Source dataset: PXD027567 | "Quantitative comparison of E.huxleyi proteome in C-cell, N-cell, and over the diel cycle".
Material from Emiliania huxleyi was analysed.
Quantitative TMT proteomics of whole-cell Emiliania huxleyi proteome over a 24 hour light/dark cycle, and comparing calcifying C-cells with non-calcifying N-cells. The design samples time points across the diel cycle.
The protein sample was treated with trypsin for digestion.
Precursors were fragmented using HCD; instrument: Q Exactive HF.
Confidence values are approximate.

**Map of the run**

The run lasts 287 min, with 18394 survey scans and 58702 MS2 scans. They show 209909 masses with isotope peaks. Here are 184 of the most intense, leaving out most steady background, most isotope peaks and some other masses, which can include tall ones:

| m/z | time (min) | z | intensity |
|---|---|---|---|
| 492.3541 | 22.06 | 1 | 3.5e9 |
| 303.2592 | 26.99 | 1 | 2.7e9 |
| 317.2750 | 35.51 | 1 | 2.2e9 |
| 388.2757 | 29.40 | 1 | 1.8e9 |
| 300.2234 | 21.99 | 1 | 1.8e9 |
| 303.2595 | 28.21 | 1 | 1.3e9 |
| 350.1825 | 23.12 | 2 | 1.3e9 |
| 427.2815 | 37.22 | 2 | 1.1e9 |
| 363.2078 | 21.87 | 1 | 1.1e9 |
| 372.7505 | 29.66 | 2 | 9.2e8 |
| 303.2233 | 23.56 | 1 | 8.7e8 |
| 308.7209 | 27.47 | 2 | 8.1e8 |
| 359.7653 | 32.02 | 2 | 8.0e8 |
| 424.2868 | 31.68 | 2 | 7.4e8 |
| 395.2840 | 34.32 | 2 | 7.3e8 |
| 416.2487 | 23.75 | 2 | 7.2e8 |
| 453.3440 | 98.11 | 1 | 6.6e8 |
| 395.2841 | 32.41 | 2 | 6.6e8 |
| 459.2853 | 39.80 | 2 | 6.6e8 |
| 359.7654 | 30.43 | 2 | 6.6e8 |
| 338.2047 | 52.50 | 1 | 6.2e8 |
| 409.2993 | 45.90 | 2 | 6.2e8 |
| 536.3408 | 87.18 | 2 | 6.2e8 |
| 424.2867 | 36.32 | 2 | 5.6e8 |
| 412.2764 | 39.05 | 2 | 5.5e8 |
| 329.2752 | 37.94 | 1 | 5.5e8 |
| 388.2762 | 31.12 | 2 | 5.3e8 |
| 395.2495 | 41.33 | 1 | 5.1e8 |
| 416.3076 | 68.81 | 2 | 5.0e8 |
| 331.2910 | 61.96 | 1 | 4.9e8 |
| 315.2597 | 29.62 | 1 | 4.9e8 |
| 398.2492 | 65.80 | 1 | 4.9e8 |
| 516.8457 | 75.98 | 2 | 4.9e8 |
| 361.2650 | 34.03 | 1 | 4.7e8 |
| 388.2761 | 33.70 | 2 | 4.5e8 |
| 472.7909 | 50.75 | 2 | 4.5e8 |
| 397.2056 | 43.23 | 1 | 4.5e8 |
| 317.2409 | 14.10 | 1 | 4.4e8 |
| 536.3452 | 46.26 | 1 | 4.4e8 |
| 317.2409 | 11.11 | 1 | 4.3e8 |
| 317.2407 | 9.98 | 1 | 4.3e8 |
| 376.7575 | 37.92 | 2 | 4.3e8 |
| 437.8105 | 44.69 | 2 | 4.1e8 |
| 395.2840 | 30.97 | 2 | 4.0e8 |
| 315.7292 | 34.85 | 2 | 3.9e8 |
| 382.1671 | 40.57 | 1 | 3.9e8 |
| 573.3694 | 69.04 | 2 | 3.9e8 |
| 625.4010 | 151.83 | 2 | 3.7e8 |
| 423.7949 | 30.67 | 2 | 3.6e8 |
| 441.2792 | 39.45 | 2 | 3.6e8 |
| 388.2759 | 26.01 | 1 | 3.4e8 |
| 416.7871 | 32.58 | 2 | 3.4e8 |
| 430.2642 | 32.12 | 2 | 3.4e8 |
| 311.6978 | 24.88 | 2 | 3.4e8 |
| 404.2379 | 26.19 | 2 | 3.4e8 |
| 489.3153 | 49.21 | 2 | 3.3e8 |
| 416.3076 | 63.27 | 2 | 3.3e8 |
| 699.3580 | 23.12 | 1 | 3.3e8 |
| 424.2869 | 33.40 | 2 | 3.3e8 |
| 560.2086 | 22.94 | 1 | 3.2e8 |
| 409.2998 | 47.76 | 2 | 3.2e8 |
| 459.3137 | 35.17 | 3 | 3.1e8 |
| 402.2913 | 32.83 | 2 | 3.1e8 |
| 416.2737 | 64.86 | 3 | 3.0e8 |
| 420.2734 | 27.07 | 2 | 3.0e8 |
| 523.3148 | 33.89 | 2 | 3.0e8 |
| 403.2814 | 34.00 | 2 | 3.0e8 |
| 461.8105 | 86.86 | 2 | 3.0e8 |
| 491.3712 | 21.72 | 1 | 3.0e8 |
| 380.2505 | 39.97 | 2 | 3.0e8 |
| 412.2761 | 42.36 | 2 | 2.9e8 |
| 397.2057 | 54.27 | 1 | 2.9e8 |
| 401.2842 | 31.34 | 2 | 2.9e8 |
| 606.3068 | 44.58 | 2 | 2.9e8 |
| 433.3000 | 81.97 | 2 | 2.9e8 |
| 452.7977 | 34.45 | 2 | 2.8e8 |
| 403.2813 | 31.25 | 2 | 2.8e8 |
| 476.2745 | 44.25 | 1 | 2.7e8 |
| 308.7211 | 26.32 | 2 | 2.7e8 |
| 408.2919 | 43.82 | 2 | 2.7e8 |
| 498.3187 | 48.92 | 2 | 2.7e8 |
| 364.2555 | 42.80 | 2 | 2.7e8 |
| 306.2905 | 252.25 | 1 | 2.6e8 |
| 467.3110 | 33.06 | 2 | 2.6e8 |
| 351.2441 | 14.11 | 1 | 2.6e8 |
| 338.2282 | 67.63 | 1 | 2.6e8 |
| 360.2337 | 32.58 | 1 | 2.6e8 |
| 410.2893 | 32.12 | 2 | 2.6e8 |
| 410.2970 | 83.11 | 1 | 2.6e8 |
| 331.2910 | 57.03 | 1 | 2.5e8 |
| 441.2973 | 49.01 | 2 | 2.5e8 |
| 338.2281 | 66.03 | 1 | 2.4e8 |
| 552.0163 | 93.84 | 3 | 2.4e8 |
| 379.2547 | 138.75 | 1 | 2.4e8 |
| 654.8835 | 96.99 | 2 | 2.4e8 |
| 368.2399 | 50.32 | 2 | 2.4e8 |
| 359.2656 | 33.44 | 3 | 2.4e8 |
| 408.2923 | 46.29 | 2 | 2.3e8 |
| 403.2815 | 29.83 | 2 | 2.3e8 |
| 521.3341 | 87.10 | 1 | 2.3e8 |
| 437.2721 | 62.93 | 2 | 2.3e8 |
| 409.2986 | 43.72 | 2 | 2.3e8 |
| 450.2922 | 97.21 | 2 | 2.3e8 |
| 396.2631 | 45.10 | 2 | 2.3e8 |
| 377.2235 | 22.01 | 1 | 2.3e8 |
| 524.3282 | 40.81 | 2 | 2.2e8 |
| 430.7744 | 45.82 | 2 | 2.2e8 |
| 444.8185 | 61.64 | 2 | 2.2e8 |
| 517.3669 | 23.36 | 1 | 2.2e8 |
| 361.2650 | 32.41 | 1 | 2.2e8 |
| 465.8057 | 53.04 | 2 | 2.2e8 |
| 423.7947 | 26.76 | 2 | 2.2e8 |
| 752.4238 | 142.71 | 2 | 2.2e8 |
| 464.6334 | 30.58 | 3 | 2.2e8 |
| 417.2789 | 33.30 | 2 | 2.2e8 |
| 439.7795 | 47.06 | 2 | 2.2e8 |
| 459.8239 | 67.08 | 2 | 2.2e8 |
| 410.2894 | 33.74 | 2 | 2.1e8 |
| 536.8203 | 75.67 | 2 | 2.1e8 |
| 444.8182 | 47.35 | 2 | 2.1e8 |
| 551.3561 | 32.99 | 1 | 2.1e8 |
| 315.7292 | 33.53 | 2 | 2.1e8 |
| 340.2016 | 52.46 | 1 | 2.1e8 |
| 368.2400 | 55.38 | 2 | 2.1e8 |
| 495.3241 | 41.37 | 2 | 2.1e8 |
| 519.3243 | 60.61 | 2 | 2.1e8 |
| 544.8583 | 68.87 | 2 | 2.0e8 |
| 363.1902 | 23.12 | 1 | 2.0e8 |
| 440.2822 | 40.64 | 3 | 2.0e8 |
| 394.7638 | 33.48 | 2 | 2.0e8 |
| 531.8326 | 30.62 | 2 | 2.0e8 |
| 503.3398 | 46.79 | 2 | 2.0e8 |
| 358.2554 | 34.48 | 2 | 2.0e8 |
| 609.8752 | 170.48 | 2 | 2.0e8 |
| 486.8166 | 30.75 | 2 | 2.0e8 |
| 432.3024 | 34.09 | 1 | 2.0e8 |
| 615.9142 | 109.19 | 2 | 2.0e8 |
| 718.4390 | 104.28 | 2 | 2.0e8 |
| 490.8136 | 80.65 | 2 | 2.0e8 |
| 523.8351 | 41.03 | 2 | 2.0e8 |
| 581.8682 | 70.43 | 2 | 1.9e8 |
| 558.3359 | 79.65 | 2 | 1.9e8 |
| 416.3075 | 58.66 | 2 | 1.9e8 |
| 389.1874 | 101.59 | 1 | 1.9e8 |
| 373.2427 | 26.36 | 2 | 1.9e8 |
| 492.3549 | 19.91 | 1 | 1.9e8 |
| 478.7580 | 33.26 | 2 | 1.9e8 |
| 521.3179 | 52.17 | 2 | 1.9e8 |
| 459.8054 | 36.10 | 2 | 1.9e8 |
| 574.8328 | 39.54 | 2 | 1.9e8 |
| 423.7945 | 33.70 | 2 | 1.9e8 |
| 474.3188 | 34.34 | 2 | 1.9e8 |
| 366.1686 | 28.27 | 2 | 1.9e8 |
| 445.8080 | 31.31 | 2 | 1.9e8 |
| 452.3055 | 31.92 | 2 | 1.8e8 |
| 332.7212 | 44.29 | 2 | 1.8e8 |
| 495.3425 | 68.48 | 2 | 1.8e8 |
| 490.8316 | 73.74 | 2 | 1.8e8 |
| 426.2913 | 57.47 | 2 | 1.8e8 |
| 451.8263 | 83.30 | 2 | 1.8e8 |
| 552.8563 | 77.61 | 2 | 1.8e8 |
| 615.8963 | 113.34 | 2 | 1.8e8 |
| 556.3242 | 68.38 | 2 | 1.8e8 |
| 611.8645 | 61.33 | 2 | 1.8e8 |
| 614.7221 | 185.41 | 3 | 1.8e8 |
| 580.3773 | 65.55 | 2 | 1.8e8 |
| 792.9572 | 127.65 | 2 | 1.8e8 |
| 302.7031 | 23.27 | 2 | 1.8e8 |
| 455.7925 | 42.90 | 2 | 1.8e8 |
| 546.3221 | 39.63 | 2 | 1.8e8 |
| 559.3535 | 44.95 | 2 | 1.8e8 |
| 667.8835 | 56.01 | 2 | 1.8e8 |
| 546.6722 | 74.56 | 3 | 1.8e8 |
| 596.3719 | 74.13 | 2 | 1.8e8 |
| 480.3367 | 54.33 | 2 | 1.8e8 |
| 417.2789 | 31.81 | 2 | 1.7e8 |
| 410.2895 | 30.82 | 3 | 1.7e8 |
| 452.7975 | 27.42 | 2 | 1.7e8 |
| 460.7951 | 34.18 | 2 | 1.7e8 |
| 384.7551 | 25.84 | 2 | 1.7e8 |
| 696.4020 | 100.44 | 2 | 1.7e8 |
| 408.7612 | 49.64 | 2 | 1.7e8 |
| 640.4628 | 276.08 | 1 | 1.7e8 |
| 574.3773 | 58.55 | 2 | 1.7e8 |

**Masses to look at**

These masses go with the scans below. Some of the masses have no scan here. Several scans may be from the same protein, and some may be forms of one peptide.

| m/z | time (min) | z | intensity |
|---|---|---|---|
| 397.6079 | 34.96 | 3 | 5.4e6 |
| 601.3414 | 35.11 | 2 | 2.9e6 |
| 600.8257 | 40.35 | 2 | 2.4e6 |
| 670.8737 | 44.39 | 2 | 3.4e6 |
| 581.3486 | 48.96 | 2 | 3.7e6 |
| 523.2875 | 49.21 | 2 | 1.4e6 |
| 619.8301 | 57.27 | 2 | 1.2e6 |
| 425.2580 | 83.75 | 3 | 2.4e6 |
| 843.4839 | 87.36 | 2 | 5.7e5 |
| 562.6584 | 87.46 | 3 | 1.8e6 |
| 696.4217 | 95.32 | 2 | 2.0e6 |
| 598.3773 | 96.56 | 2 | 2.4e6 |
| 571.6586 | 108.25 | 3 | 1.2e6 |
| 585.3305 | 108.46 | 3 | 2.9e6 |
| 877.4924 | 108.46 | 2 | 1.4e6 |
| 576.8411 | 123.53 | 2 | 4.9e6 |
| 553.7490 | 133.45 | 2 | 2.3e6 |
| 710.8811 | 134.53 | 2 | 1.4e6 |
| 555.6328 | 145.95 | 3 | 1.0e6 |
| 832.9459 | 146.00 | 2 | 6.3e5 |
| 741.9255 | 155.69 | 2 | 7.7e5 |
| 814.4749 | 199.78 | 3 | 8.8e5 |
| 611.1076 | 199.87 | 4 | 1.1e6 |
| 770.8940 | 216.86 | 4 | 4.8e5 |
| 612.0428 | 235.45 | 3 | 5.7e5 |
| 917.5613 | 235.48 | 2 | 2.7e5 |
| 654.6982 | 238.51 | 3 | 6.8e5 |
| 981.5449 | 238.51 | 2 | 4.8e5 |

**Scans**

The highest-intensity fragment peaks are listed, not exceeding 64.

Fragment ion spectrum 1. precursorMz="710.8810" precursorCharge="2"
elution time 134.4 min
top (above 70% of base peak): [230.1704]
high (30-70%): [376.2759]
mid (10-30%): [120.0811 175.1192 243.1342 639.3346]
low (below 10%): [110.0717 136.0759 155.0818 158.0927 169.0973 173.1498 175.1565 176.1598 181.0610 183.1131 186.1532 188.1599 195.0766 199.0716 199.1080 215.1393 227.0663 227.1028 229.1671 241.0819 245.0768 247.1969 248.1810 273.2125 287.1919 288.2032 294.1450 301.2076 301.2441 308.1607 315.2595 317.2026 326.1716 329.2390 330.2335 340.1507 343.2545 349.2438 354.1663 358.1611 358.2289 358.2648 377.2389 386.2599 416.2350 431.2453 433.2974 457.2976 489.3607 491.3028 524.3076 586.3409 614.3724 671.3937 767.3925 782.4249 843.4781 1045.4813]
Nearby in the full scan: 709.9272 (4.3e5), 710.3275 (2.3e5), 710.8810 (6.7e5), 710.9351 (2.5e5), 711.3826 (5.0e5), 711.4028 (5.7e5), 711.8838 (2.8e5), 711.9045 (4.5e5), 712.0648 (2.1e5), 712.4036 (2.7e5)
Explained peaks:
| m/z | ion |
|---|---|
| 376.28 | y1 +K[TMT6plex] |
| 491.30 | y2 +D |
| 782.42 | y4 +QY |
| 377.24 | b1 +[TMT6plex]-F |
| 524.31 | b2 +F |
| 639.33 | b3 +D |
| 767.39 | b4 +Q |
| 1045.48 | b6 +YD |
| 358.26 | y1-18 |
| 349.24 | a1 |
| 120.08 | immonium F |
| 136.08 | immonium Y |
| 230.17 | intact tag |
Leading candidate: [TMT6plex]-FFDQYDK[TMT6plex]
Posterior probability: 0.98
Source protein: Clp R domain-containing protein (EMIHUDRAFT_115562, R1CRR8)

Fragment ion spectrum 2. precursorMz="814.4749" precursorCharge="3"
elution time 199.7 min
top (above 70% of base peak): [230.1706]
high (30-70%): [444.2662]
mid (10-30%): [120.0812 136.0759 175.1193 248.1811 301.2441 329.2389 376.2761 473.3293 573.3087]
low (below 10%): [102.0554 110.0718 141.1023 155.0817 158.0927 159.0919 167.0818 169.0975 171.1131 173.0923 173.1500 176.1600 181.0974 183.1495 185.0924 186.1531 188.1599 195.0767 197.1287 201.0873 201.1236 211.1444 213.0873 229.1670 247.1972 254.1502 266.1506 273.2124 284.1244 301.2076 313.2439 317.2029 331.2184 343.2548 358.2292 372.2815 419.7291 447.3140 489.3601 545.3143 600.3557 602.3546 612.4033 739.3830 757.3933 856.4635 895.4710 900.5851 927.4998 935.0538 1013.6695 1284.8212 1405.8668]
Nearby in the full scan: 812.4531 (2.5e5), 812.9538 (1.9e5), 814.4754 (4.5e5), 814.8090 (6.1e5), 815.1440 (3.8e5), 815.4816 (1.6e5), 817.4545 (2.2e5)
Explained peaks:
| m/z | ion |
|---|---|
| 376.28 | y1 +K[TMT6plex] |
| 473.33 | y2 +P |
| 900.59 | y6 |
| 1013.67 | y7 +L |
| 1284.82 | y10 +ASI |
| 935.05 | y16^2 |
| 329.24 | b1 +[TMT6plex]-V |
| 444.27 | b2 +D |
| 573.31 | b3 +E |
| 757.39 | b5 +PS |
| 856.46 | b6 +V |
| 927.50 | b7 +A |
| 612.40 | y3-17 |
| 739.38 | b5-18 |
| 301.24 | a1 |
| 545.31 | a3 |
| 102.06 | immonium E |
| 230.17 | intact tag |
Leading candidate: [TMT6plex]-VDEPSVAETASILTGLRPK[TMT6plex]
Posterior probability: 0.99
Source protein: Clp R domain-containing protein (EMIHUDRAFT_115562, R1CRR8)

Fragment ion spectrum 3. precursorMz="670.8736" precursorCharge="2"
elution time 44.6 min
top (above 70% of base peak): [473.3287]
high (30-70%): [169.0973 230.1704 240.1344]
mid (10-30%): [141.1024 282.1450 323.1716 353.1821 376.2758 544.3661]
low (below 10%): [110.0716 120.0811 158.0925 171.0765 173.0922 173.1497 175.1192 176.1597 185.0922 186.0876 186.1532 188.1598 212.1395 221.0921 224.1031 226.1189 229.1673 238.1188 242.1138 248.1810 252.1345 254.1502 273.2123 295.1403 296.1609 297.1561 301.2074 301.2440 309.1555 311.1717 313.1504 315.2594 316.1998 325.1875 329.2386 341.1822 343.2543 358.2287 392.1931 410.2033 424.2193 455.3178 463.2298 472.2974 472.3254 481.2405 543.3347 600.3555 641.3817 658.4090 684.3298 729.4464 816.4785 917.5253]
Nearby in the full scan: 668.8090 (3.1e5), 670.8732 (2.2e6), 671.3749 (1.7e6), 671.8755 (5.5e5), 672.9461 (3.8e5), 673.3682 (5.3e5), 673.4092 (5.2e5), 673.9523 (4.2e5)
Explained peaks:
| m/z | ion |
|---|---|
| 376.28 | y1 +K[TMT6plex] |
| 473.33 | y2 +P |
| 544.37 | y3 +A |
| 658.41 | y4 +N |
| 729.45 | y5 +A |
| 816.48 | y6 +S |
| 917.53 | y7 +T |
| 185.09 | b2 +[Acetyl]-AA |
| 282.15 | b3 +P |
| 353.18 | b4 +A |
| 424.22 | b5 +A |
| 455.32 | y2-18 |
| 641.38 | y4-17 |
| 254.15 | a3 |
| 325.19 | a4 |
| 141.10 | int(AP-28) |
| 158.09 | int(AN-28) |
| 169.10 | int(AP) |
| 173.09 | int(AT) |
| 186.09 | int(AN) |
| 240.13 | int(APA) |
| 311.17 | int(APAA) |
| 341.18 | int(PAAT) |
| 230.17 | intact tag |
Leading candidate: [Acetyl]-AAPAATSANAPK[TMT6plex]
Posterior probability: 0.99
Source protein: RRM domain-containing protein (EMIHUDRAFT_62832, R1FX62)

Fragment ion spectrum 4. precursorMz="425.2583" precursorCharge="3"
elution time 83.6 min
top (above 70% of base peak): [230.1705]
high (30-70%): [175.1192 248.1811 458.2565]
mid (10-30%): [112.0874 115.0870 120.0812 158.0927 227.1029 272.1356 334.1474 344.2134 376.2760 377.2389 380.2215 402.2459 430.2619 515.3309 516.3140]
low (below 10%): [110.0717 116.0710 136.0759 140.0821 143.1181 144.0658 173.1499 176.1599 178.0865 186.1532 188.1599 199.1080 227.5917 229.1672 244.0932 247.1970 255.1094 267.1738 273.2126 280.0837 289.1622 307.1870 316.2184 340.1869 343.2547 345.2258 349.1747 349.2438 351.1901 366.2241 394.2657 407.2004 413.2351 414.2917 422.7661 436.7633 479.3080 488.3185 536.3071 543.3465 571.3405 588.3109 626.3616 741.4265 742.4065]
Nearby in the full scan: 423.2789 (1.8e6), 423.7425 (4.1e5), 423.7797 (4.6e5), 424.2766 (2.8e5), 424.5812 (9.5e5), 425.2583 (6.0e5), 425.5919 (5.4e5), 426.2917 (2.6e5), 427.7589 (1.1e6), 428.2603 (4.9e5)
Explained peaks:
| m/z | ion |
|---|---|
| 175.12 | y1 +R |
| 289.16 | y2 +N |
| 402.25 | y3 +L |
| 515.33 | y4 +L |
| 741.43 | y6 +PE |
| 377.24 | b1 +[TMT6plex]-F |
| 267.17 | b2^2 +R |
| 380.22 | b4^2 +PE |
| 436.76 | b5^2 +L |
| 158.09 | y1-17 |
| 272.14 | y2-17 |
| 626.36 | y5-18 |
| 516.31 | b2-17 |
| 307.19 | b3-17^2 |
| 742.41 | b4-17 |
| 349.24 | a1 |
| 340.19 | int(PEL) |
| 112.09 | immonium R-17 |
| 120.08 | immonium F |
| 230.17 | intact tag |
Leading candidate: [TMT6plex]-FRPELLNR
Posterior probability: 0.99
Source protein: Clp R domain-containing protein (EMIHUDRAFT_115562, R1CRR8)

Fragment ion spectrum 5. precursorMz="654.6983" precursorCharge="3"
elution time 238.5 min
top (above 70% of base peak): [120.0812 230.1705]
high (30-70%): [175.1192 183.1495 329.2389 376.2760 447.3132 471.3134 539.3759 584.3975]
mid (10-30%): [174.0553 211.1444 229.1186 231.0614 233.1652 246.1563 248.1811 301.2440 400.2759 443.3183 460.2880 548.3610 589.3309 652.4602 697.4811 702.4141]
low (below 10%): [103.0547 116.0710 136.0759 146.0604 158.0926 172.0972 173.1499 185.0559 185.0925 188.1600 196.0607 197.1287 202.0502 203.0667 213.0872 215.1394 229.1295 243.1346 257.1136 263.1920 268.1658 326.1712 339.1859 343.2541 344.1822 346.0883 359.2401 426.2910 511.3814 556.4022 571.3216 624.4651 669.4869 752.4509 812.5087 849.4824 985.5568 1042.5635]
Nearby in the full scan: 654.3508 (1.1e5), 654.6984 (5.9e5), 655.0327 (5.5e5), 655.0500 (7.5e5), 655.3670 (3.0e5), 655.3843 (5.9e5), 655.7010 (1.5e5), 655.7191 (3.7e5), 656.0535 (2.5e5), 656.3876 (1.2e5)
Explained peaks:
| m/z | ion |
|---|---|
| 175.12 | y1 +R |
| 246.16 | y2 +A |
| 359.24 | y3 +L |
| 460.29 | y4 +T |
| 589.33 | y5 +E |
| 702.41 | y6 +L |
| 849.48 | y7 +F |
| 343.25 | b1 +[TMT6plex]-L |
| 400.28 | b2 +G |
| 471.31 | b3 +A |
| 584.40 | b4 +L |
| 697.48 | b5 +L |
| 812.51 | b6 +D |
| 1042.56 | b8 +DD |
| 158.09 | y1-17 |
| 229.13 | y2-17 |
| 571.32 | y5-18 |
| 443.32 | a3 |
| 556.40 | a4 |
| 669.49 | a5 |
| 197.13 | int(TL-18) |
| 203.07 | int(DD-28) |
| 215.14 | int(TL) |
| 229.12 | int(LD) |
| 231.06 | int(DD) |
| 243.13 | int(LE) |
| 326.17 | int(LET-18) |
| 344.18 | int(LET) |
| 346.09 | int(DDD) |
| 120.08 | immonium F |
| 230.17 | intact tag |
Leading candidate: [TMT6plex]-LGALLDDDAFLETLAR
Posterior probability: 0.99
Source protein: Uncharacterized protein (EMIHUDRAFT_363132, R1FHS2)

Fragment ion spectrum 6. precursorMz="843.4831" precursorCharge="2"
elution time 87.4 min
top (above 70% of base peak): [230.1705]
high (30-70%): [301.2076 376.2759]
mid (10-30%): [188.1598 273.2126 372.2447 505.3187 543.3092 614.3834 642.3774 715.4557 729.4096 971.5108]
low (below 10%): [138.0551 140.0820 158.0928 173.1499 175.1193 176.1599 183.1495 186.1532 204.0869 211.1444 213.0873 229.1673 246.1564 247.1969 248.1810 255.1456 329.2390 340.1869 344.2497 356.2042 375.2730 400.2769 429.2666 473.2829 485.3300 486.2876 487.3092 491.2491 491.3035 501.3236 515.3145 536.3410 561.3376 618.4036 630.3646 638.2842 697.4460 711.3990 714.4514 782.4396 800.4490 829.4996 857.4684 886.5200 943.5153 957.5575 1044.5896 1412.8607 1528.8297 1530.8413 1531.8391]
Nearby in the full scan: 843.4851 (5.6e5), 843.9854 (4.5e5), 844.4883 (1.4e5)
Explained peaks:
| m/z | ion |
|---|---|
| 376.28 | y1 +K[TMT6plex] |
| 505.32 | y2 +E |
| 618.40 | y3 +L |
| 715.46 | y4 +P |
| 829.50 | y5 +N |
| 886.52 | y6 +G |
| 957.56 | y7 +A |
| 1044.59 | y8 +S |
| 301.21 | b1 +[TMT6plex]-A |
| 372.24 | b2 +A |
| 429.27 | b3 +G |
| 486.29 | b4 +G |
| 543.31 | b5 +G |
| 642.38 | b6 +V |
| 729.41 | b7 +S |
| 800.45 | b8 +A |
| 857.47 | b9 +G |
| 971.51 | b10 +N |
| 487.31 | y2-18 |
| 697.45 | y4-18 |
| 711.40 | b7-18 |
| 782.44 | b8-18 |
| 273.21 | a1 |
| 344.25 | a2 |
| 515.31 | a5 |
| 614.38 | a6 |
| 943.52 | a10 |
| 183.15 | int(PL-28) |
| 211.14 | int(PL) |
| 340.19 | int(PLE) |
| 230.17 | intact tag |
Leading candidate: [TMT6plex]-AAGGGVSAGNPLEK[TMT6plex]
Posterior probability: 0.99
Source protein: Clp R domain-containing protein (EMIHUDRAFT_115562, R1CRR8)

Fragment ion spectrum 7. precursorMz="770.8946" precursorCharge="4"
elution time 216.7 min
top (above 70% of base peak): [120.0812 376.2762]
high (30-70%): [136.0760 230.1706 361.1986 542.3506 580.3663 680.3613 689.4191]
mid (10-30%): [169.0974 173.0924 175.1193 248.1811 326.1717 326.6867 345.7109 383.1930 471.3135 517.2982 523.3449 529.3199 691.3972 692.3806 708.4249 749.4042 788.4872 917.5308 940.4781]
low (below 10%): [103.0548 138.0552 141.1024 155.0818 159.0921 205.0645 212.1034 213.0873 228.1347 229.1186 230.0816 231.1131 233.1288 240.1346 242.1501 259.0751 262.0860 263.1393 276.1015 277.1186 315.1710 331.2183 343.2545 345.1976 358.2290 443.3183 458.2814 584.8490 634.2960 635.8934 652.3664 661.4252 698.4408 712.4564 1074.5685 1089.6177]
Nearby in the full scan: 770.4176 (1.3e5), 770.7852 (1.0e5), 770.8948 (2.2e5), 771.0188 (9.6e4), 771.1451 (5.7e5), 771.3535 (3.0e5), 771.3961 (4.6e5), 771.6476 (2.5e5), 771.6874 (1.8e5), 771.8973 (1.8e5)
Explained peaks:
| m/z | ion |
|---|---|
| 376.28 | y1 +K[TMT6plex] |
| 523.34 | y2 +F |
| 580.37 | y3 +G |
| 708.42 | y4 +Q |
| 358.23 | b2 +[TMT6plex]-AG |
| 471.31 | b3 +I |
| 542.35 | b4 +A |
| 689.42 | b5 +F |
| 788.49 | b6 +V |
| 917.53 | b7 +E |
| 691.40 | y4-17 |
| 443.32 | a3 |
| 661.43 | a5 |
| 205.06 | int(M[Oxidation]G) |
| 228.13 | int(GVA) |
| 229.12 | int(VE) |
| 242.15 | int(LQ) |
| 262.09 | int(M[Oxidation]GG) |
| 276.10 | int(M[Oxidation]Q) |
| 277.12 | int(EF) |
| 120.08 | immonium F |
| 230.17 | intact tag |
Leading candidate: [TMT6plex]-AGIAFVEFESEM[Oxidation]QSGVAM[Oxidation]GGLQGFK[TMT6plex]
Posterior probability: 0.90
Source protein: RRM domain-containing protein (EMIHUDRAFT_62832, R1FX62)

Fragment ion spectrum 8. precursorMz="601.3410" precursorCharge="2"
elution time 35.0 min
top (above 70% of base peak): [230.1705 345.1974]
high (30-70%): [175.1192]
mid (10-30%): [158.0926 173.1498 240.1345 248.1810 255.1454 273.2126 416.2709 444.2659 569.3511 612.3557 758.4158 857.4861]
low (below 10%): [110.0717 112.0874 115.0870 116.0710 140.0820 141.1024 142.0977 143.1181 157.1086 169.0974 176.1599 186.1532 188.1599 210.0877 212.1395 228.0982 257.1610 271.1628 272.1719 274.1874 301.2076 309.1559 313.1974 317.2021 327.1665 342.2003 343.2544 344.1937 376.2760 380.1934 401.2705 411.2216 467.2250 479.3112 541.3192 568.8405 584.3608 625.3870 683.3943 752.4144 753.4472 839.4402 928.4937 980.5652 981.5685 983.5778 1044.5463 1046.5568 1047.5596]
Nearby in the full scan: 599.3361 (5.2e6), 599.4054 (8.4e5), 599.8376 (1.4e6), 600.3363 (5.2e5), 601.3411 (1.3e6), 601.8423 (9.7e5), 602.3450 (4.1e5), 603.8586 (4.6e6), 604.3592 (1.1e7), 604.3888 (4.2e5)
Explained peaks:
| m/z | ion |
|---|---|
| 175.12 | y1 +R |
| 274.19 | y2 +V |
| 758.42 | y8 |
| 857.49 | y9 +V |
| 345.20 | b1 +[TMT6plex]-D |
| 444.27 | b2 +V |
| 541.32 | b3 +P |
| 612.36 | b4 +A |
| 683.39 | b5 +A |
| 928.49 | b8 +SSA |
| 157.11 | y1-18 |
| 158.09 | y1-17 |
| 257.16 | y2-17 |
| 752.41 | b6-18 |
| 839.44 | b7-18 |
| 317.20 | a1 |
| 416.27 | a2 |
| 584.36 | a4 |
| 141.10 | int(PA-28) |
| 169.10 | int(PA) |
| 240.13 | int(PAA) |
| 327.17 | int(PAAS) |
| 112.09 | immonium R-17 |
| 230.17 | intact tag |
Leading candidate: [TMT6plex]-DVPAASSAVR
Posterior probability: 0.99
Source protein: RRM domain-containing protein (EMIHUDRAFT_62832, R1FX62)

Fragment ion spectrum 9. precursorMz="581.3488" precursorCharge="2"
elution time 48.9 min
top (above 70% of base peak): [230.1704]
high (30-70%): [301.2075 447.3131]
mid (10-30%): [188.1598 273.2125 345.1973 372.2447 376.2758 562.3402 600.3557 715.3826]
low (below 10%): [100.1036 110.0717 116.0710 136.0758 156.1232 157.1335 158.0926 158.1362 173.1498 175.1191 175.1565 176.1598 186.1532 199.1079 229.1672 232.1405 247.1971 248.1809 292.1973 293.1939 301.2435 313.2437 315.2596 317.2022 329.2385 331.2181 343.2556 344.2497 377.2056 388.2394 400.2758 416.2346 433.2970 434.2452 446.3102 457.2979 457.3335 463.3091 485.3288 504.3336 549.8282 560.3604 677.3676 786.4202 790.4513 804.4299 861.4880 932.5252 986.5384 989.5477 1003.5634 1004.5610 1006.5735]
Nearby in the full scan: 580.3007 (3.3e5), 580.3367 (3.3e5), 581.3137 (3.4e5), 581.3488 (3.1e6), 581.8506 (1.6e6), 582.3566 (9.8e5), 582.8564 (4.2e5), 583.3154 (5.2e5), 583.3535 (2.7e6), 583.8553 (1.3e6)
Explained peaks:
| m/z | ion |
|---|---|
| 376.28 | y1 +K[TMT6plex] |
| 447.31 | y2 +A |
| 562.34 | y3 +D |
| 677.37 | y4 +D |
| 790.45 | y5 +L |
| 861.49 | y6 +A |
| 301.21 | b1 +[TMT6plex]-A |
| 372.24 | b2 +A |
| 485.33 | b3 +L |
| 600.36 | b4 +D |
| 715.38 | b5 +D |
| 786.42 | b6 +A |
| 273.21 | a1 |
| 344.25 | a2 |
| 457.33 | a3 |
| 230.17 | intact tag |
Leading candidate: [TMT6plex]-AALDDAK[TMT6plex]
Posterior probability: 0.99
Source protein: Clp R domain-containing protein (EMIHUDRAFT_115562, R1CRR8)

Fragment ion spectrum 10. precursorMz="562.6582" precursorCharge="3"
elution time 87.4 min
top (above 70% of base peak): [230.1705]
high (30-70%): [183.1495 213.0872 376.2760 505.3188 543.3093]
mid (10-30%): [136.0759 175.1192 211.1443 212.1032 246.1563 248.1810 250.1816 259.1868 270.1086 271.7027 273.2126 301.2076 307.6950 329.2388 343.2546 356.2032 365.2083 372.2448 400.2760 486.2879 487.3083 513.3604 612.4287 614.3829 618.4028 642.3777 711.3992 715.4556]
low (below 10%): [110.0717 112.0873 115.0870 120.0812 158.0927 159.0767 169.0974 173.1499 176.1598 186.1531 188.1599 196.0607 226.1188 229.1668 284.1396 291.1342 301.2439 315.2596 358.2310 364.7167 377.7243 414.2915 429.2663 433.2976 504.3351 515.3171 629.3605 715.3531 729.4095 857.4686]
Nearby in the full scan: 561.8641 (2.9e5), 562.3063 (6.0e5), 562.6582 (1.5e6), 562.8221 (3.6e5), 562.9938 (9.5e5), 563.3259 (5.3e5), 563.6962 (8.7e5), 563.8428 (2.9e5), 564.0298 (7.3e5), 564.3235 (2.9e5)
Same neutral mass as scan 6, at another charge and at about the same time. Shared peaks include that scan's b5, b6, b7, b9, y1, y2, y3 and y4.
Explained peaks:
| m/z | ion |
|---|---|
| 376.28 | y1 +K[TMT6plex] |
| 505.32 | y2 +E |
| 618.40 | y3 +L |
| 715.46 | y4 +P |
| 358.23 | y4^2 |
| 629.36 | y11^2 |
| 301.21 | b1 +[TMT6plex]-A |
| 372.24 | b2 +A |
| 429.27 | b3 +G |
| 486.29 | b4 +G |
| 543.31 | b5 +G |
| 642.38 | b6 +V |
| 729.41 | b7 +S |
| 857.47 | b9 +AG |
| 487.31 | y2-18 |
| 711.40 | b7-18 |
| 273.21 | a1 |
| 515.32 | a5 |
| 614.38 | a6 |
| 230.17 | intact tag |
Leading candidate: [TMT6plex]-AAGGGVSAGNPLEK[TMT6plex]
Posterior probability: 0.99
Source protein: Clp R domain-containing protein (EMIHUDRAFT_115562, R1CRR8)

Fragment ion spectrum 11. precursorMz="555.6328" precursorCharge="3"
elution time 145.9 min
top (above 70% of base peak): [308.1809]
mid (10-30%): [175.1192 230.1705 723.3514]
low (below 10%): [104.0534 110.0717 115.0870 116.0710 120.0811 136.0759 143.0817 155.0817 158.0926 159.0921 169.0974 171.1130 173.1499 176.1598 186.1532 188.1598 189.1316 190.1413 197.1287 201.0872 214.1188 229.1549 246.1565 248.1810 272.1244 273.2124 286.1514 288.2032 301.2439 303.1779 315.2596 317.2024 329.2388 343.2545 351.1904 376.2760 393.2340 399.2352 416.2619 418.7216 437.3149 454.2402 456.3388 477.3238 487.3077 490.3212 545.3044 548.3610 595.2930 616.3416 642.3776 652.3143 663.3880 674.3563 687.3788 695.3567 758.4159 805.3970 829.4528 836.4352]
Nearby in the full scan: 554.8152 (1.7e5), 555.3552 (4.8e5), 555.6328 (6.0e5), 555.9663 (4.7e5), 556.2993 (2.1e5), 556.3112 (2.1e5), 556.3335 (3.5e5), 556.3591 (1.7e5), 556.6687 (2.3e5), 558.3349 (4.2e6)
Explained peaks:
| m/z | ion |
|---|---|
| 175.12 | y1 +R |
| 246.16 | y2 +A |
| 303.18 | y3 +G |
| 416.26 | y4 +L |
| 545.30 | y5 +E |
| 616.34 | y6 +A |
| 687.38 | y7 +A |
| 758.42 | y8 +A |
| 829.45 | y9 +A |
| 393.23 | b1 +[TMT6plex]-Y |
| 595.29 | b3 +SD |
| 652.31 | b4 +G |
| 723.35 | b5 +A |
| 836.44 | b6 +I |
| 158.09 | y1-17 |
| 286.15 | y3-17 |
| 399.24 | y4-17 |
| 695.36 | a5 |
| 214.12 | int(AAA) |
| 272.12 | int(AAE) |
| 136.08 | immonium Y |
| 230.17 | intact tag |
Leading candidate: [TMT6plex]-YSDGAIAAAAELGAR
Posterior probability: 0.99
Source protein: Clp R domain-containing protein (EMIHUDRAFT_115562, R1CRR8)

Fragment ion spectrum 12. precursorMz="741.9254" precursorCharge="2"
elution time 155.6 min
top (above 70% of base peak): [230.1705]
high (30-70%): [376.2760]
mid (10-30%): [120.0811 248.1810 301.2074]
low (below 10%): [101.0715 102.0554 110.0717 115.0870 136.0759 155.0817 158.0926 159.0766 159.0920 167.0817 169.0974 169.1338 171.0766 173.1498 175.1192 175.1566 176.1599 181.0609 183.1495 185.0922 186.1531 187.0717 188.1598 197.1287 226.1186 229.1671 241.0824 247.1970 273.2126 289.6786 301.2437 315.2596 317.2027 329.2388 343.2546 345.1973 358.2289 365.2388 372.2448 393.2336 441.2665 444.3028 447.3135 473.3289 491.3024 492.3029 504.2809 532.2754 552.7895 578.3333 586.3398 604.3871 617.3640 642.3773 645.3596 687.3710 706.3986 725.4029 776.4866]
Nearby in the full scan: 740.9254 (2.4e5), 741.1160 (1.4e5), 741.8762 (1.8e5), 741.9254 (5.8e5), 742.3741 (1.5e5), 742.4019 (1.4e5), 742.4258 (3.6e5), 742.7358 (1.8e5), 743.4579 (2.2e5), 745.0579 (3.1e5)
Explained peaks:
| m/z | ion |
|---|---|
| 376.28 | y1 +K[TMT6plex] |
| 491.30 | y2 +D |
| 578.33 | y3 +S |
| 725.40 | y4 +F |
| 301.21 | b1 +[TMT6plex]-A |
| 372.24 | b2 +A |
| 532.28 | b3 +C[Carbamidomethyl] |
| 645.36 | b4 +L |
| 273.21 | a1 |
| 504.28 | a3 |
| 617.36 | a4 |
| 120.08 | immonium F |
| 230.17 | intact tag |
Leading candidate: [TMT6plex]-AAC[Carbamidomethyl]LLFSDK[TMT6plex]
Posterior probability: 0.99
Source protein: Uncharacterized protein (EMIHUDRAFT_454430, R1DW37)

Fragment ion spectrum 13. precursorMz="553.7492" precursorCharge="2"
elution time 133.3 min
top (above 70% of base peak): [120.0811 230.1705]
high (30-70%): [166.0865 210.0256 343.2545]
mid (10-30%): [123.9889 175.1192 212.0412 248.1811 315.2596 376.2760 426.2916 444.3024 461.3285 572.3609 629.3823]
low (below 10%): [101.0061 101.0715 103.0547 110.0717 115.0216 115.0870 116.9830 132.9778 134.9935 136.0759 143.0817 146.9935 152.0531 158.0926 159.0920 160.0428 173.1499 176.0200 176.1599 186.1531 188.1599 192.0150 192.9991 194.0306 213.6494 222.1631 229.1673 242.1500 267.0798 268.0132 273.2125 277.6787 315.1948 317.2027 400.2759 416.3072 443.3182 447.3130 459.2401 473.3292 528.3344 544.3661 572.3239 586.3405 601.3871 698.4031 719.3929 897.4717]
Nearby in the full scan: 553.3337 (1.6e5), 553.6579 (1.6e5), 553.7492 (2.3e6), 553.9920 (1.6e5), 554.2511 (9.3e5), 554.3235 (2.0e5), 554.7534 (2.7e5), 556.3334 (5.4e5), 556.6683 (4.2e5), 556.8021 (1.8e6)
Explained peaks: no assignments
Leading candidate: no confident match

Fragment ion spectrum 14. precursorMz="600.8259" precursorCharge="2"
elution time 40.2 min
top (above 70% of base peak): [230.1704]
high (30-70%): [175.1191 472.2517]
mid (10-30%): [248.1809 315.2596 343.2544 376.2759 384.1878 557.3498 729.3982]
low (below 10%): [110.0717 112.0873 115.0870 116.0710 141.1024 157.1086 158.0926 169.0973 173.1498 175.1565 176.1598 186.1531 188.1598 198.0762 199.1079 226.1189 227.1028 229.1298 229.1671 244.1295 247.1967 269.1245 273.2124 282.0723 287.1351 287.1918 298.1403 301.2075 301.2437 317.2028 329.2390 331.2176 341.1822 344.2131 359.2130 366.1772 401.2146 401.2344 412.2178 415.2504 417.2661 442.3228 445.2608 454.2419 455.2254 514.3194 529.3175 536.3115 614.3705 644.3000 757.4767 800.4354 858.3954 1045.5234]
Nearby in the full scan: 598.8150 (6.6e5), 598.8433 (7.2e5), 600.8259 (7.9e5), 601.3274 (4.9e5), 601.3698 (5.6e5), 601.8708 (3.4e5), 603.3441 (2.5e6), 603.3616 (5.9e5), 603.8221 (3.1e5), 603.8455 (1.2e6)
Explained peaks:
| m/z | ion |
|---|---|
| 175.12 | y1 +R |
| 401.21 | y3 +PE |
| 472.25 | y4 +A |
| 644.30 | y6 +GD |
| 858.40 | y8 +VD |
| 343.25 | b1 +[TMT6plex]-I |
| 442.32 | b2 +V |
| 557.35 | b3 +D |
| 614.37 | b4 +G |
| 729.40 | b5 +D |
| 800.44 | b6 +A |
| 157.11 | y1-18 |
| 158.09 | y1-17 |
| 287.14 | y2-17 |
| 384.19 | y3-17 |
| 454.24 | y4-18 |
| 455.23 | y4-17 |
| 315.26 | a1 |
| 141.10 | int(AP-28) |
| 169.10 | int(AP) |
| 199.11 | int(PE-28) |
| 227.10 | int(PE) |
| 298.14 | int(APE) |
| 112.09 | immonium R-17 |
| 230.17 | intact tag |
Leading candidate: [TMT6plex]-IVDGDAPER
Posterior probability: 0.99
Source protein: Clp R domain-containing protein (EMIHUDRAFT_115562, R1CRR8)

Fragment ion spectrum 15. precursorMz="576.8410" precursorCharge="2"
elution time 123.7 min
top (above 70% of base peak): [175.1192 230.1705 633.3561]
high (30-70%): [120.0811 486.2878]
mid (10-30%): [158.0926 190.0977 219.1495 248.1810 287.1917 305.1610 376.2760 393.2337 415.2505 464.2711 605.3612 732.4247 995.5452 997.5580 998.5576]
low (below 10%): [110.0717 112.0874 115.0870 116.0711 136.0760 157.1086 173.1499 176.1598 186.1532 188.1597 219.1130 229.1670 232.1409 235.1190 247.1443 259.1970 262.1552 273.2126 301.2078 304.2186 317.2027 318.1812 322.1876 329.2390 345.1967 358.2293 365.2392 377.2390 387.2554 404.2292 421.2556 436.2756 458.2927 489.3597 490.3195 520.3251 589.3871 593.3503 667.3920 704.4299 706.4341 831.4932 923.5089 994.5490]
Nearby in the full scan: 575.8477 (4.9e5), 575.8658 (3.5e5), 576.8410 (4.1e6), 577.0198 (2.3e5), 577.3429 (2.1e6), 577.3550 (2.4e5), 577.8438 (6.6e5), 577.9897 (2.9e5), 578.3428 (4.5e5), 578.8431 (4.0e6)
Explained peaks:
| m/z | ion |
|---|---|
| 175.12 | y1 +R |
| 322.19 | y2 +F |
| 421.26 | y3 +V |
| 520.33 | y4 +V |
| 667.39 | y5 +F |
| 287.19 | b1 +[TMT6plex]-G |
| 415.25 | b2 +Q |
| 486.29 | b3 +A |
| 633.36 | b4 +F |
| 732.42 | b5 +V |
| 831.49 | b6 +V |
| 157.11 | y1-18 |
| 158.09 | y1-17 |
| 305.16 | y2-17 |
| 404.23 | y3-17 |
| 259.20 | a1 |
| 387.26 | a2 |
| 458.29 | a3 |
| 605.36 | a4 |
| 704.43 | a5 |
| 219.11 | int(AF) |
| 219.15 | int(FV-28) |
| 247.14 | int(FV) |
| 318.18 | int(AFV) |
| 112.09 | immonium R-17 |
| 120.08 | immonium F |
| 230.17 | intact tag |
Leading candidate: [TMT6plex]-GQAFVVFR
Posterior probability: 0.99
Source protein: RRM domain-containing protein (EMIHUDRAFT_62832, R1FX62)

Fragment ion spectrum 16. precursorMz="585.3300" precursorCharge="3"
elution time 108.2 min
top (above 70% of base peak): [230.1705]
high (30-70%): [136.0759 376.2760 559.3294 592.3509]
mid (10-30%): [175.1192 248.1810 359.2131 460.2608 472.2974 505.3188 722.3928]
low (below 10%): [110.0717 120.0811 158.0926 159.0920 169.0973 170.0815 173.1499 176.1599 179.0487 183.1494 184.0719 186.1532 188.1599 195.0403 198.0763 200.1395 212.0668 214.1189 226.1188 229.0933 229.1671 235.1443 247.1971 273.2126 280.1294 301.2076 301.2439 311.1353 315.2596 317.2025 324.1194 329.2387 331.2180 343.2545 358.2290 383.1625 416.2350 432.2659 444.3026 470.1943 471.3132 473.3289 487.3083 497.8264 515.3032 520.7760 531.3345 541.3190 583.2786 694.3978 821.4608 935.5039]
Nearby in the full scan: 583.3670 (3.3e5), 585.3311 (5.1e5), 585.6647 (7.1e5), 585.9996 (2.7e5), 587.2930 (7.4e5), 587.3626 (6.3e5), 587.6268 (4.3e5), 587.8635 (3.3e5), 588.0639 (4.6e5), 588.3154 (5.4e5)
Explained peaks:
| m/z | ion |
|---|---|
| 376.28 | y1 +K[TMT6plex] |
| 505.32 | y2 +E |
| 592.35 | y3 +S |
| 359.21 | b1 +[TMT6plex]-E |
| 460.26 | b2 +T |
| 559.33 | b3 +V |
| 722.39 | b4 +Y |
| 821.46 | b5 +V |
| 935.50 | b6 +N |
| 487.31 | y2-18 |
| 541.32 | b3-18 |
| 331.22 | a1 |
| 432.27 | a2 |
| 531.33 | a3 |
| 694.40 | a4 |
| 214.12 | int(VN) |
| 229.09 | int(NN) |
| 136.08 | immonium Y |
| 230.17 | intact tag |
Leading candidate: [TMT6plex]-ETVYVNNLSEK[TMT6plex]
Posterior probability: 0.99
Source protein: RRM domain-containing protein (EMIHUDRAFT_62832, R1FX62)

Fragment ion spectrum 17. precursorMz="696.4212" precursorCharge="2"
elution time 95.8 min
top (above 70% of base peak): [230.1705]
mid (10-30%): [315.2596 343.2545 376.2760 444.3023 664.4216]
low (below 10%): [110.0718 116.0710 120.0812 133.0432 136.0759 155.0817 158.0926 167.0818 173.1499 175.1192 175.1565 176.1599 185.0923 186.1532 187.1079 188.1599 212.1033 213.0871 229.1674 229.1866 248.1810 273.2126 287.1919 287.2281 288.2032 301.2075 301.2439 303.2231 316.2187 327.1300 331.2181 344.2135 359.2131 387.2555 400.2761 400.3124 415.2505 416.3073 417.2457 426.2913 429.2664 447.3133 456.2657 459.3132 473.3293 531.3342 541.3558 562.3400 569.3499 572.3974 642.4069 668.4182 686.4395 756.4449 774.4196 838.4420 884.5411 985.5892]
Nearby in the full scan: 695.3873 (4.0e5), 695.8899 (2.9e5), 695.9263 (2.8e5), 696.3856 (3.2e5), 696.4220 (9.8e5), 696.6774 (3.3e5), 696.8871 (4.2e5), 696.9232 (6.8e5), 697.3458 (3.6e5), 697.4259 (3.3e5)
Explained peaks:
| m/z | ion |
|---|---|
| 376.28 | y1 +K[TMT6plex] |
| 343.25 | b1 +[TMT6plex]-I |
| 444.30 | b2 +T |
| 541.36 | b3 +P |
| 642.41 | b4 +T |
| 756.44 | b5 +N |
| 459.31 | y2-64 |
| 572.40 | y3-64 |
| 686.44 | y4-64 |
| 417.25 | y5-18^2 |
| 884.54 | y6-64 |
| 985.59 | y7-64 |
| 426.29 | b2-18 |
| 315.26 | a1 |
| 416.31 | a2 |
| 664.42 | precursor-64^2 |
| 230.17 | intact tag |
Leading candidate: [TMT6plex]-ITPTNLM[Oxidation]K[TMT6plex]
Posterior probability: 0.80
Source protein: RRM domain-containing protein (EMIHUDRAFT_62832, R1FX62), if the peptide is right

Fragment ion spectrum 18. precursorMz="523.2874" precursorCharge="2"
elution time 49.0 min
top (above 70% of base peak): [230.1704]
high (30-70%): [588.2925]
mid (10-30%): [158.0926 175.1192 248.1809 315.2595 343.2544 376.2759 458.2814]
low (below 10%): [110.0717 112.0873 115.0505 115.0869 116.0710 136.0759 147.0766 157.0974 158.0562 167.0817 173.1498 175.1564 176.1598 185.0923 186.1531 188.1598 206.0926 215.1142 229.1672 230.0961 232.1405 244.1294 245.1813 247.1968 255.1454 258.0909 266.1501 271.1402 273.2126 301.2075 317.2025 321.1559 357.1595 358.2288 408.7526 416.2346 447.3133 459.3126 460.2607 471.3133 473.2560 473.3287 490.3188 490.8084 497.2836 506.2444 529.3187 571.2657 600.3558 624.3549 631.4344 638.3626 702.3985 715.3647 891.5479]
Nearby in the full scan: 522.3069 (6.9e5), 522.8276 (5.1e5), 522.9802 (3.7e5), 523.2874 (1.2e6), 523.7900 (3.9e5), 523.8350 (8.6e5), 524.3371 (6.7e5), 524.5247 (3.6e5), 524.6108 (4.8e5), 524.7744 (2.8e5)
Explained peaks:
| m/z | ion |
|---|---|
| 175.12 | y1 +R |
| 232.14 | y2 +G |
| 588.29 | y5 +PC[Carbamidomethyl]V |
| 343.25 | b1 +[TMT6plex]-L |
| 458.28 | b2 +D |
| 715.36 | b4 +PC[Carbamidomethyl] |
| 158.09 | y1-17 |
| 215.11 | y2-17 |
| 571.27 | y5-17 |
| 315.26 | a1 |
| 357.16 | int(PC[Carbamidomethyl]V) |
| 112.09 | immonium R-17 |
| 230.17 | intact tag |
Leading candidate: [TMT6plex]-LDPC[Carbamidomethyl]VGR
Posterior probability: 0.70
Source protein: Clp R domain-containing protein (EMIHUDRAFT_115562, R1CRR8), if the peptide is right

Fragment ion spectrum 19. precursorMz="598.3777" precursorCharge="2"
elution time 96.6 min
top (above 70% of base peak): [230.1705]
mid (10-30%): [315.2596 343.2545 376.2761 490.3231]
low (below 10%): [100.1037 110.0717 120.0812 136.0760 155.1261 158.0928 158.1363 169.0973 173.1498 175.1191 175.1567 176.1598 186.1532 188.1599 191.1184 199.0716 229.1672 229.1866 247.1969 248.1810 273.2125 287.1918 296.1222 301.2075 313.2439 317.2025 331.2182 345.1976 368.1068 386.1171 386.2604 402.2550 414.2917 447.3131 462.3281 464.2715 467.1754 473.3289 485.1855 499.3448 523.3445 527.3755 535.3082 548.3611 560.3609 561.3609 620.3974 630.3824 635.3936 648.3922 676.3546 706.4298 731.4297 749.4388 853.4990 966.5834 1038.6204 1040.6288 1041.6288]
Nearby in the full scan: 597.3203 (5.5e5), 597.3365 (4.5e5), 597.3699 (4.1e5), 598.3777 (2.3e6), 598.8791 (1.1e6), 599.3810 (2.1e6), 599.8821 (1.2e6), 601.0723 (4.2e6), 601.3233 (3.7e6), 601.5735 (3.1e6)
Explained peaks:
| m/z | ion |
|---|---|
| 376.28 | y1 +K[TMT6plex] |
| 447.31 | y2 +A |
| 548.36 | y3 +T |
| 635.39 | y4 +S |
| 706.43 | y5 +A |
| 853.50 | y6 +F |
| 343.25 | b1 +[TMT6plex]-L |
| 490.32 | b2 +F |
| 561.36 | b3 +A |
| 648.39 | b4 +S |
| 749.44 | b5 +T |
| 630.38 | b4-18 |
| 731.43 | b5-18 |
| 315.26 | a1 |
| 462.33 | a2 |
| 620.40 | a4 |
| 120.08 | immonium F |
| 230.17 | intact tag |
Leading candidate: [TMT6plex]-LFASTAK[TMT6plex]
Posterior probability: 0.99
Source protein: Clp R domain-containing protein (EMIHUDRAFT_115562, R1CRR8)

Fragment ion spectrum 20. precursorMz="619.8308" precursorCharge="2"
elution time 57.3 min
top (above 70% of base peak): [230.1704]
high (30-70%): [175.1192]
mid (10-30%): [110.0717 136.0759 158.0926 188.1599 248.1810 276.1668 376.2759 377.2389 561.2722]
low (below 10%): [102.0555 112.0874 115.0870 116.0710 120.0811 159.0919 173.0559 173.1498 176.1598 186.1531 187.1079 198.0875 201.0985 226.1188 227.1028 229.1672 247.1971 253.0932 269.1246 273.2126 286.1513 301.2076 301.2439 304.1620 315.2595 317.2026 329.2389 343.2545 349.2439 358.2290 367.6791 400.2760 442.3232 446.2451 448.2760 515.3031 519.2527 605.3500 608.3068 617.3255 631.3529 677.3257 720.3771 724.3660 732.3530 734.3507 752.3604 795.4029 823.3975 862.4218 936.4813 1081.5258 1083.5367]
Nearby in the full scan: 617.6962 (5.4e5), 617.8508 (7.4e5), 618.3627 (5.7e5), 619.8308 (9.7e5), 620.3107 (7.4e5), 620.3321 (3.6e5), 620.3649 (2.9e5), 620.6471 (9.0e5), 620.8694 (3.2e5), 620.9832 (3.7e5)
Explained peaks:
| m/z | ion |
|---|---|
| 175.12 | y1 +R |
| 631.35 | y6 |
| 862.42 | y8 +AC[Carbamidomethyl] |
| 377.24 | b1 +[TMT6plex]-F |
| 448.28 | b2 +A |
| 608.31 | b3 +C[Carbamidomethyl] |
| 752.36 | b5 +GS |
| 823.40 | b6 +A |
| 936.48 | b7 +L |
| 158.09 | y1-17 |
| 286.15 | y2-17 |
| 734.35 | b5-18 |
| 349.24 | a1 |
| 724.37 | a5 |
| 795.40 | a6 |
| 112.09 | immonium R-17 |
| 120.08 | immonium F |
| 230.17 | intact tag |
Leading candidate: [TMT6plex]-FAC[Carbamidomethyl]GSALQR
Posterior probability: 0.99
Source protein: SUI1 domain-containing protein (EMIHUDRAFT_438426, R1DAJ1)

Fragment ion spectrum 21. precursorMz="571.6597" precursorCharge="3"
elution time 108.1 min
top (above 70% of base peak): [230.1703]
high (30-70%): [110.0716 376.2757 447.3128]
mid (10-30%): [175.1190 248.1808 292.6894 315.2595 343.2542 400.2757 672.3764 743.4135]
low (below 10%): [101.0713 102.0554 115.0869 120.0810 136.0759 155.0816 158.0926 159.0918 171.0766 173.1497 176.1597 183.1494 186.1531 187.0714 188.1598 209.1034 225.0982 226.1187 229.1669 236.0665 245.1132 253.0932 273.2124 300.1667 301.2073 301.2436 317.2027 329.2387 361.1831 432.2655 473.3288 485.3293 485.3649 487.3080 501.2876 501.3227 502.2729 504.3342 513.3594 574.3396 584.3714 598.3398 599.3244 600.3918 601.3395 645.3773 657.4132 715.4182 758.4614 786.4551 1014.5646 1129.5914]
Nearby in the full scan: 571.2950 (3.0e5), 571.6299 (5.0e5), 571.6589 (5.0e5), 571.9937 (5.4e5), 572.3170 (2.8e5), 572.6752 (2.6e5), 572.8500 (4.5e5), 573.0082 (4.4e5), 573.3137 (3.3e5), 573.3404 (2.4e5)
Explained peaks:
| m/z | ion |
|---|---|
| 376.28 | y1 +K[TMT6plex] |
| 447.31 | y2 +A |
| 584.37 | y3 +H |
| 292.69 | y3^2 |
| 343.25 | b1 +[TMT6plex]-L |
| 400.28 | b2 +G |
| 513.36 | b3 +L |
| 600.39 | b4 +S |
| 657.41 | b5 +G |
| 786.46 | b6 +E |
| 1014.56 | b8 +LD |
| 1129.59 | b9 +D |
| 315.26 | a1 |
| 485.36 | a3 |
| 758.46 | a6 |
| 102.06 | immonium E |
| 110.07 | immonium H |
| 230.17 | intact tag |
Leading candidate: [TMT6plex]-LGLSGELDDHAK[TMT6plex]
Posterior probability: 0.99
Source protein: SUI1 domain-containing protein (EMIHUDRAFT_438426, R1DAJ1)

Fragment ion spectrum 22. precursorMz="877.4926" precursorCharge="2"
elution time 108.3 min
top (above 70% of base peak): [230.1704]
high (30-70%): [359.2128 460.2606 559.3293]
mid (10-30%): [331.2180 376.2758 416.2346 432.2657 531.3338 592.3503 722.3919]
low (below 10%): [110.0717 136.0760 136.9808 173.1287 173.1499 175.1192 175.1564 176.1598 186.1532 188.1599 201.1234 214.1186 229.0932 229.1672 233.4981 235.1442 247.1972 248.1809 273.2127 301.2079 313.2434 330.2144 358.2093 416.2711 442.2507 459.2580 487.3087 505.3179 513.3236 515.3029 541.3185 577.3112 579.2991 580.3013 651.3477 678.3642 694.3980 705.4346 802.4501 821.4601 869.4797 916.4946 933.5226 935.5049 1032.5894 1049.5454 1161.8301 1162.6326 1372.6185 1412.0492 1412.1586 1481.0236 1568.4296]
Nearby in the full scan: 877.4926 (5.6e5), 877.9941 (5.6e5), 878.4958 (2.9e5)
The same neutral mass as scan 16, in a different charge state and at about the same time. Recurring here: that scan's b2, b3, b4, b5, b6, y1, y2 and y3.
Explained peaks:
| m/z | ion |
|---|---|
| 376.28 | y1 +K[TMT6plex] |
| 505.32 | y2 +E |
| 592.35 | y3 +S |
| 705.43 | y4 +L |
| 933.52 | y6 +NN |
| 1032.59 | y7 +V |
| 359.21 | b1 +[TMT6plex]-E |
| 460.26 | b2 +T |
| 559.33 | b3 +V |
| 722.39 | b4 +Y |
| 821.46 | b5 +V |
| 935.50 | b6 +N |
| 1049.55 | b7 +N |
| 1162.63 | b8 +L |
| 487.31 | y2-18 |
| 802.45 | y5-17 |
| 916.49 | y6-17 |
| 442.25 | b2-18 |
| 541.32 | b3-18 |
| 331.22 | a1 |
| 432.27 | a2 |
| 531.33 | a3 |
| 694.40 | a4 |
| 173.13 | int(TV-28) |
| 201.12 | int(TV) |
| 214.12 | int(VN) |
| 229.09 | int(NN) |
| 136.08 | immonium Y |
| 230.17 | intact tag |
Leading candidate: [TMT6plex]-ETVYVNNLSEK[TMT6plex]
Posterior probability: 0.99
Source protein: RRM domain-containing protein (EMIHUDRAFT_62832, R1FX62)

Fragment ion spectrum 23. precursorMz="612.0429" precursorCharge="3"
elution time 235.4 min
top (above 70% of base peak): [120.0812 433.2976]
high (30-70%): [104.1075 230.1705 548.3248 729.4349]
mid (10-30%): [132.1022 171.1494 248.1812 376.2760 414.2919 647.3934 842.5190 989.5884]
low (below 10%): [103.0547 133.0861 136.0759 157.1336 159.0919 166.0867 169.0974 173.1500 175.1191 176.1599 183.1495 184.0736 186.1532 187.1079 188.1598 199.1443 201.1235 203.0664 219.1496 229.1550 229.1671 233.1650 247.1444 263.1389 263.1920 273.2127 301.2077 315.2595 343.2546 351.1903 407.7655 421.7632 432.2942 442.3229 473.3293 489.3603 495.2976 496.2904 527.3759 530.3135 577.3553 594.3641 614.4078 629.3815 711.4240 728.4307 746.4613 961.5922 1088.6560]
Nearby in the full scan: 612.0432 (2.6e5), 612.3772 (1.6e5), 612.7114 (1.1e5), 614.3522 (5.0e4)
Explained peaks:
| m/z | ion |
|---|---|
| 376.28 | y1 +K[TMT6plex] |
| 433.30 | y2 +G |
| 548.32 | y3 +D |
| 647.39 | y4 +V |
| 746.46 | y5 +V |
| 343.25 | b1 +[TMT6plex]-I |
| 414.29 | b2 +A |
| 527.38 | b3 +L |
| 614.41 | b4 +S |
| 729.43 | b5 +D |
| 842.52 | b6 +I |
| 989.59 | b7 +F |
| 1088.66 | b8 +V |
| 530.31 | y3-18 |
| 629.38 | y4-18 |
| 711.42 | b5-18 |
| 315.26 | a1 |
| 961.59 | a7 |
| 171.15 | int(VV-28) |
| 199.14 | int(VV) |
| 201.12 | int(LS) |
| 203.07 | int(SD) |
| 219.15 | int(FV-28) |
| 247.14 | int(FV) |
| 120.08 | immonium F |
| 230.17 | intact tag |
Leading candidate: [TMT6plex]-IALSDIFVVVDGK[TMT6plex]
Posterior probability: 0.99
Source protein: SUI1 domain-containing protein (EMIHUDRAFT_438426, R1DAJ1)

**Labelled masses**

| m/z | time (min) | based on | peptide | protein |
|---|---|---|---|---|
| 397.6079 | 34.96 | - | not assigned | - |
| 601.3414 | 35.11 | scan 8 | [TMT6plex]-DVPAASSAVR | RRM domain-containing protein (R1FX62) |
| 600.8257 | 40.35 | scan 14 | [TMT6plex]-IVDGDAPER | Clp R domain-containing protein (R1CRR8) |
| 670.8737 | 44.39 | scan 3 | [Acetyl]-AAPAATSANAPK[TMT6plex] | RRM domain-containing protein (R1FX62) |
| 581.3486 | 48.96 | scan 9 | [TMT6plex]-AALDDAK[TMT6plex] | Clp R domain-containing protein (R1CRR8) |
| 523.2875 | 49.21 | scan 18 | [TMT6plex]-LDPC[Carbamidomethyl]VGR (uncertain) | Clp R domain-containing protein (R1CRR8), if the peptide is right |
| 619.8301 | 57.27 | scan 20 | [TMT6plex]-FAC[Carbamidomethyl]GSALQR | SUI1 domain-containing protein (R1DAJ1) |
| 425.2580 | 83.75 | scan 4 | [TMT6plex]-FRPELLNR | Clp R domain-containing protein (R1CRR8) |
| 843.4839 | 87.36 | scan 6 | [TMT6plex]-AAGGGVSAGNPLEK[TMT6plex] | Clp R domain-containing protein (R1CRR8) |
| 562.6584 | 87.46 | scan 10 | [TMT6plex]-AAGGGVSAGNPLEK[TMT6plex] | Clp R domain-containing protein (R1CRR8) |
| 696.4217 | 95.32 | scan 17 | [TMT6plex]-ITPTNLM[Oxidation]K[TMT6plex] (uncertain) | RRM domain-containing protein (R1FX62), if the peptide is right |
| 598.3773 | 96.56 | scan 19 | [TMT6plex]-LFASTAK[TMT6plex] | Clp R domain-containing protein (R1CRR8) |
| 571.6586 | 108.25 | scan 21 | [TMT6plex]-LGLSGELDDHAK[TMT6plex] | SUI1 domain-containing protein (R1DAJ1) |
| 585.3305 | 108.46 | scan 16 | [TMT6plex]-ETVYVNNLSEK[TMT6plex] | RRM domain-containing protein (R1FX62) |
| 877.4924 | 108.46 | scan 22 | [TMT6plex]-ETVYVNNLSEK[TMT6plex] | RRM domain-containing protein (R1FX62) |
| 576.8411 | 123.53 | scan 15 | [TMT6plex]-GQAFVVFR | RRM domain-containing protein (R1FX62) |
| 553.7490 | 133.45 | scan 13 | not assigned | - |
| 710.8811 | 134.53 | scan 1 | [TMT6plex]-FFDQYDK[TMT6plex] | Clp R domain-containing protein (R1CRR8) |
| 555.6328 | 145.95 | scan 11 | [TMT6plex]-YSDGAIAAAAELGAR | Clp R domain-containing protein (R1CRR8) |
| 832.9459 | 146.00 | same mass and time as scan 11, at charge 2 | [TMT6plex]-YSDGAIAAAAELGAR | Clp R domain-containing protein (R1CRR8) |
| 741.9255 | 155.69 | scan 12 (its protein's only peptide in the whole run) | [TMT6plex]-AAC[Carbamidomethyl]LLFSDK[TMT6plex] | Uncharacterized protein (R1DW37) (rests on one peptide) |
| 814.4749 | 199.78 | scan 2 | [TMT6plex]-VDEPSVAETASILTGLRPK[TMT6plex] | Clp R domain-containing protein (R1CRR8) |
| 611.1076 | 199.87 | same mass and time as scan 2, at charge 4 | [TMT6plex]-VDEPSVAETASILTGLRPK[TMT6plex] | Clp R domain-containing protein (R1CRR8) |
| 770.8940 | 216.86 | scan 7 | [TMT6plex]-AGIAFVEFESEM[Oxidation]QSGVAM[Oxidation]GGLQGFK[TMT6plex] | RRM domain-containing protein (R1FX62) |
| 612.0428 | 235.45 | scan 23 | [TMT6plex]-IALSDIFVVVDGK[TMT6plex] | SUI1 domain-containing protein (R1DAJ1) |
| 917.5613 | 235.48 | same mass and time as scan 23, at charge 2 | [TMT6plex]-IALSDIFVVVDGK[TMT6plex] | SUI1 domain-containing protein (R1DAJ1) |
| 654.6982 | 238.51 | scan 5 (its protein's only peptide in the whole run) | [TMT6plex]-LGALLDDDAFLETLAR | Uncharacterized protein (R1FHS2) (rests on one peptide) |
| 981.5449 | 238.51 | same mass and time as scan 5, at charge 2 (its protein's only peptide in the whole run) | [TMT6plex]-LGALLDDDAFLETLAR | Uncharacterized protein (R1FHS2) (rests on one peptide) |

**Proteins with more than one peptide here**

- Scans 1, 2, 4, 6, 9, 10, 11, 14 and 19: 8 peptides of Clp R domain-containing protein (EMIHUDRAFT_115562, R1CRR8). These scans cover residues 65-71, 129-149, 165-171, 300-308, 431-449, 458-472 and 667-674 of its 744 residues. Scan 18 may belong here too.
- Scans 3, 7, 8, 15, 16 and 22: 5 peptides of RRM domain-containing protein (EMIHUDRAFT_62832, R1FX62). These scans cover residues 2-24, 57-74 and 224-248 of its 262 residues. Scan 17 may belong here too.
- Scans 20, 21 and 23: 3 peptides of SUI1 domain-containing protein (EMIHUDRAFT_438426, R1DAJ1). These scans cover residues 99-110, 209-217 and 246-258 of its 267 residues.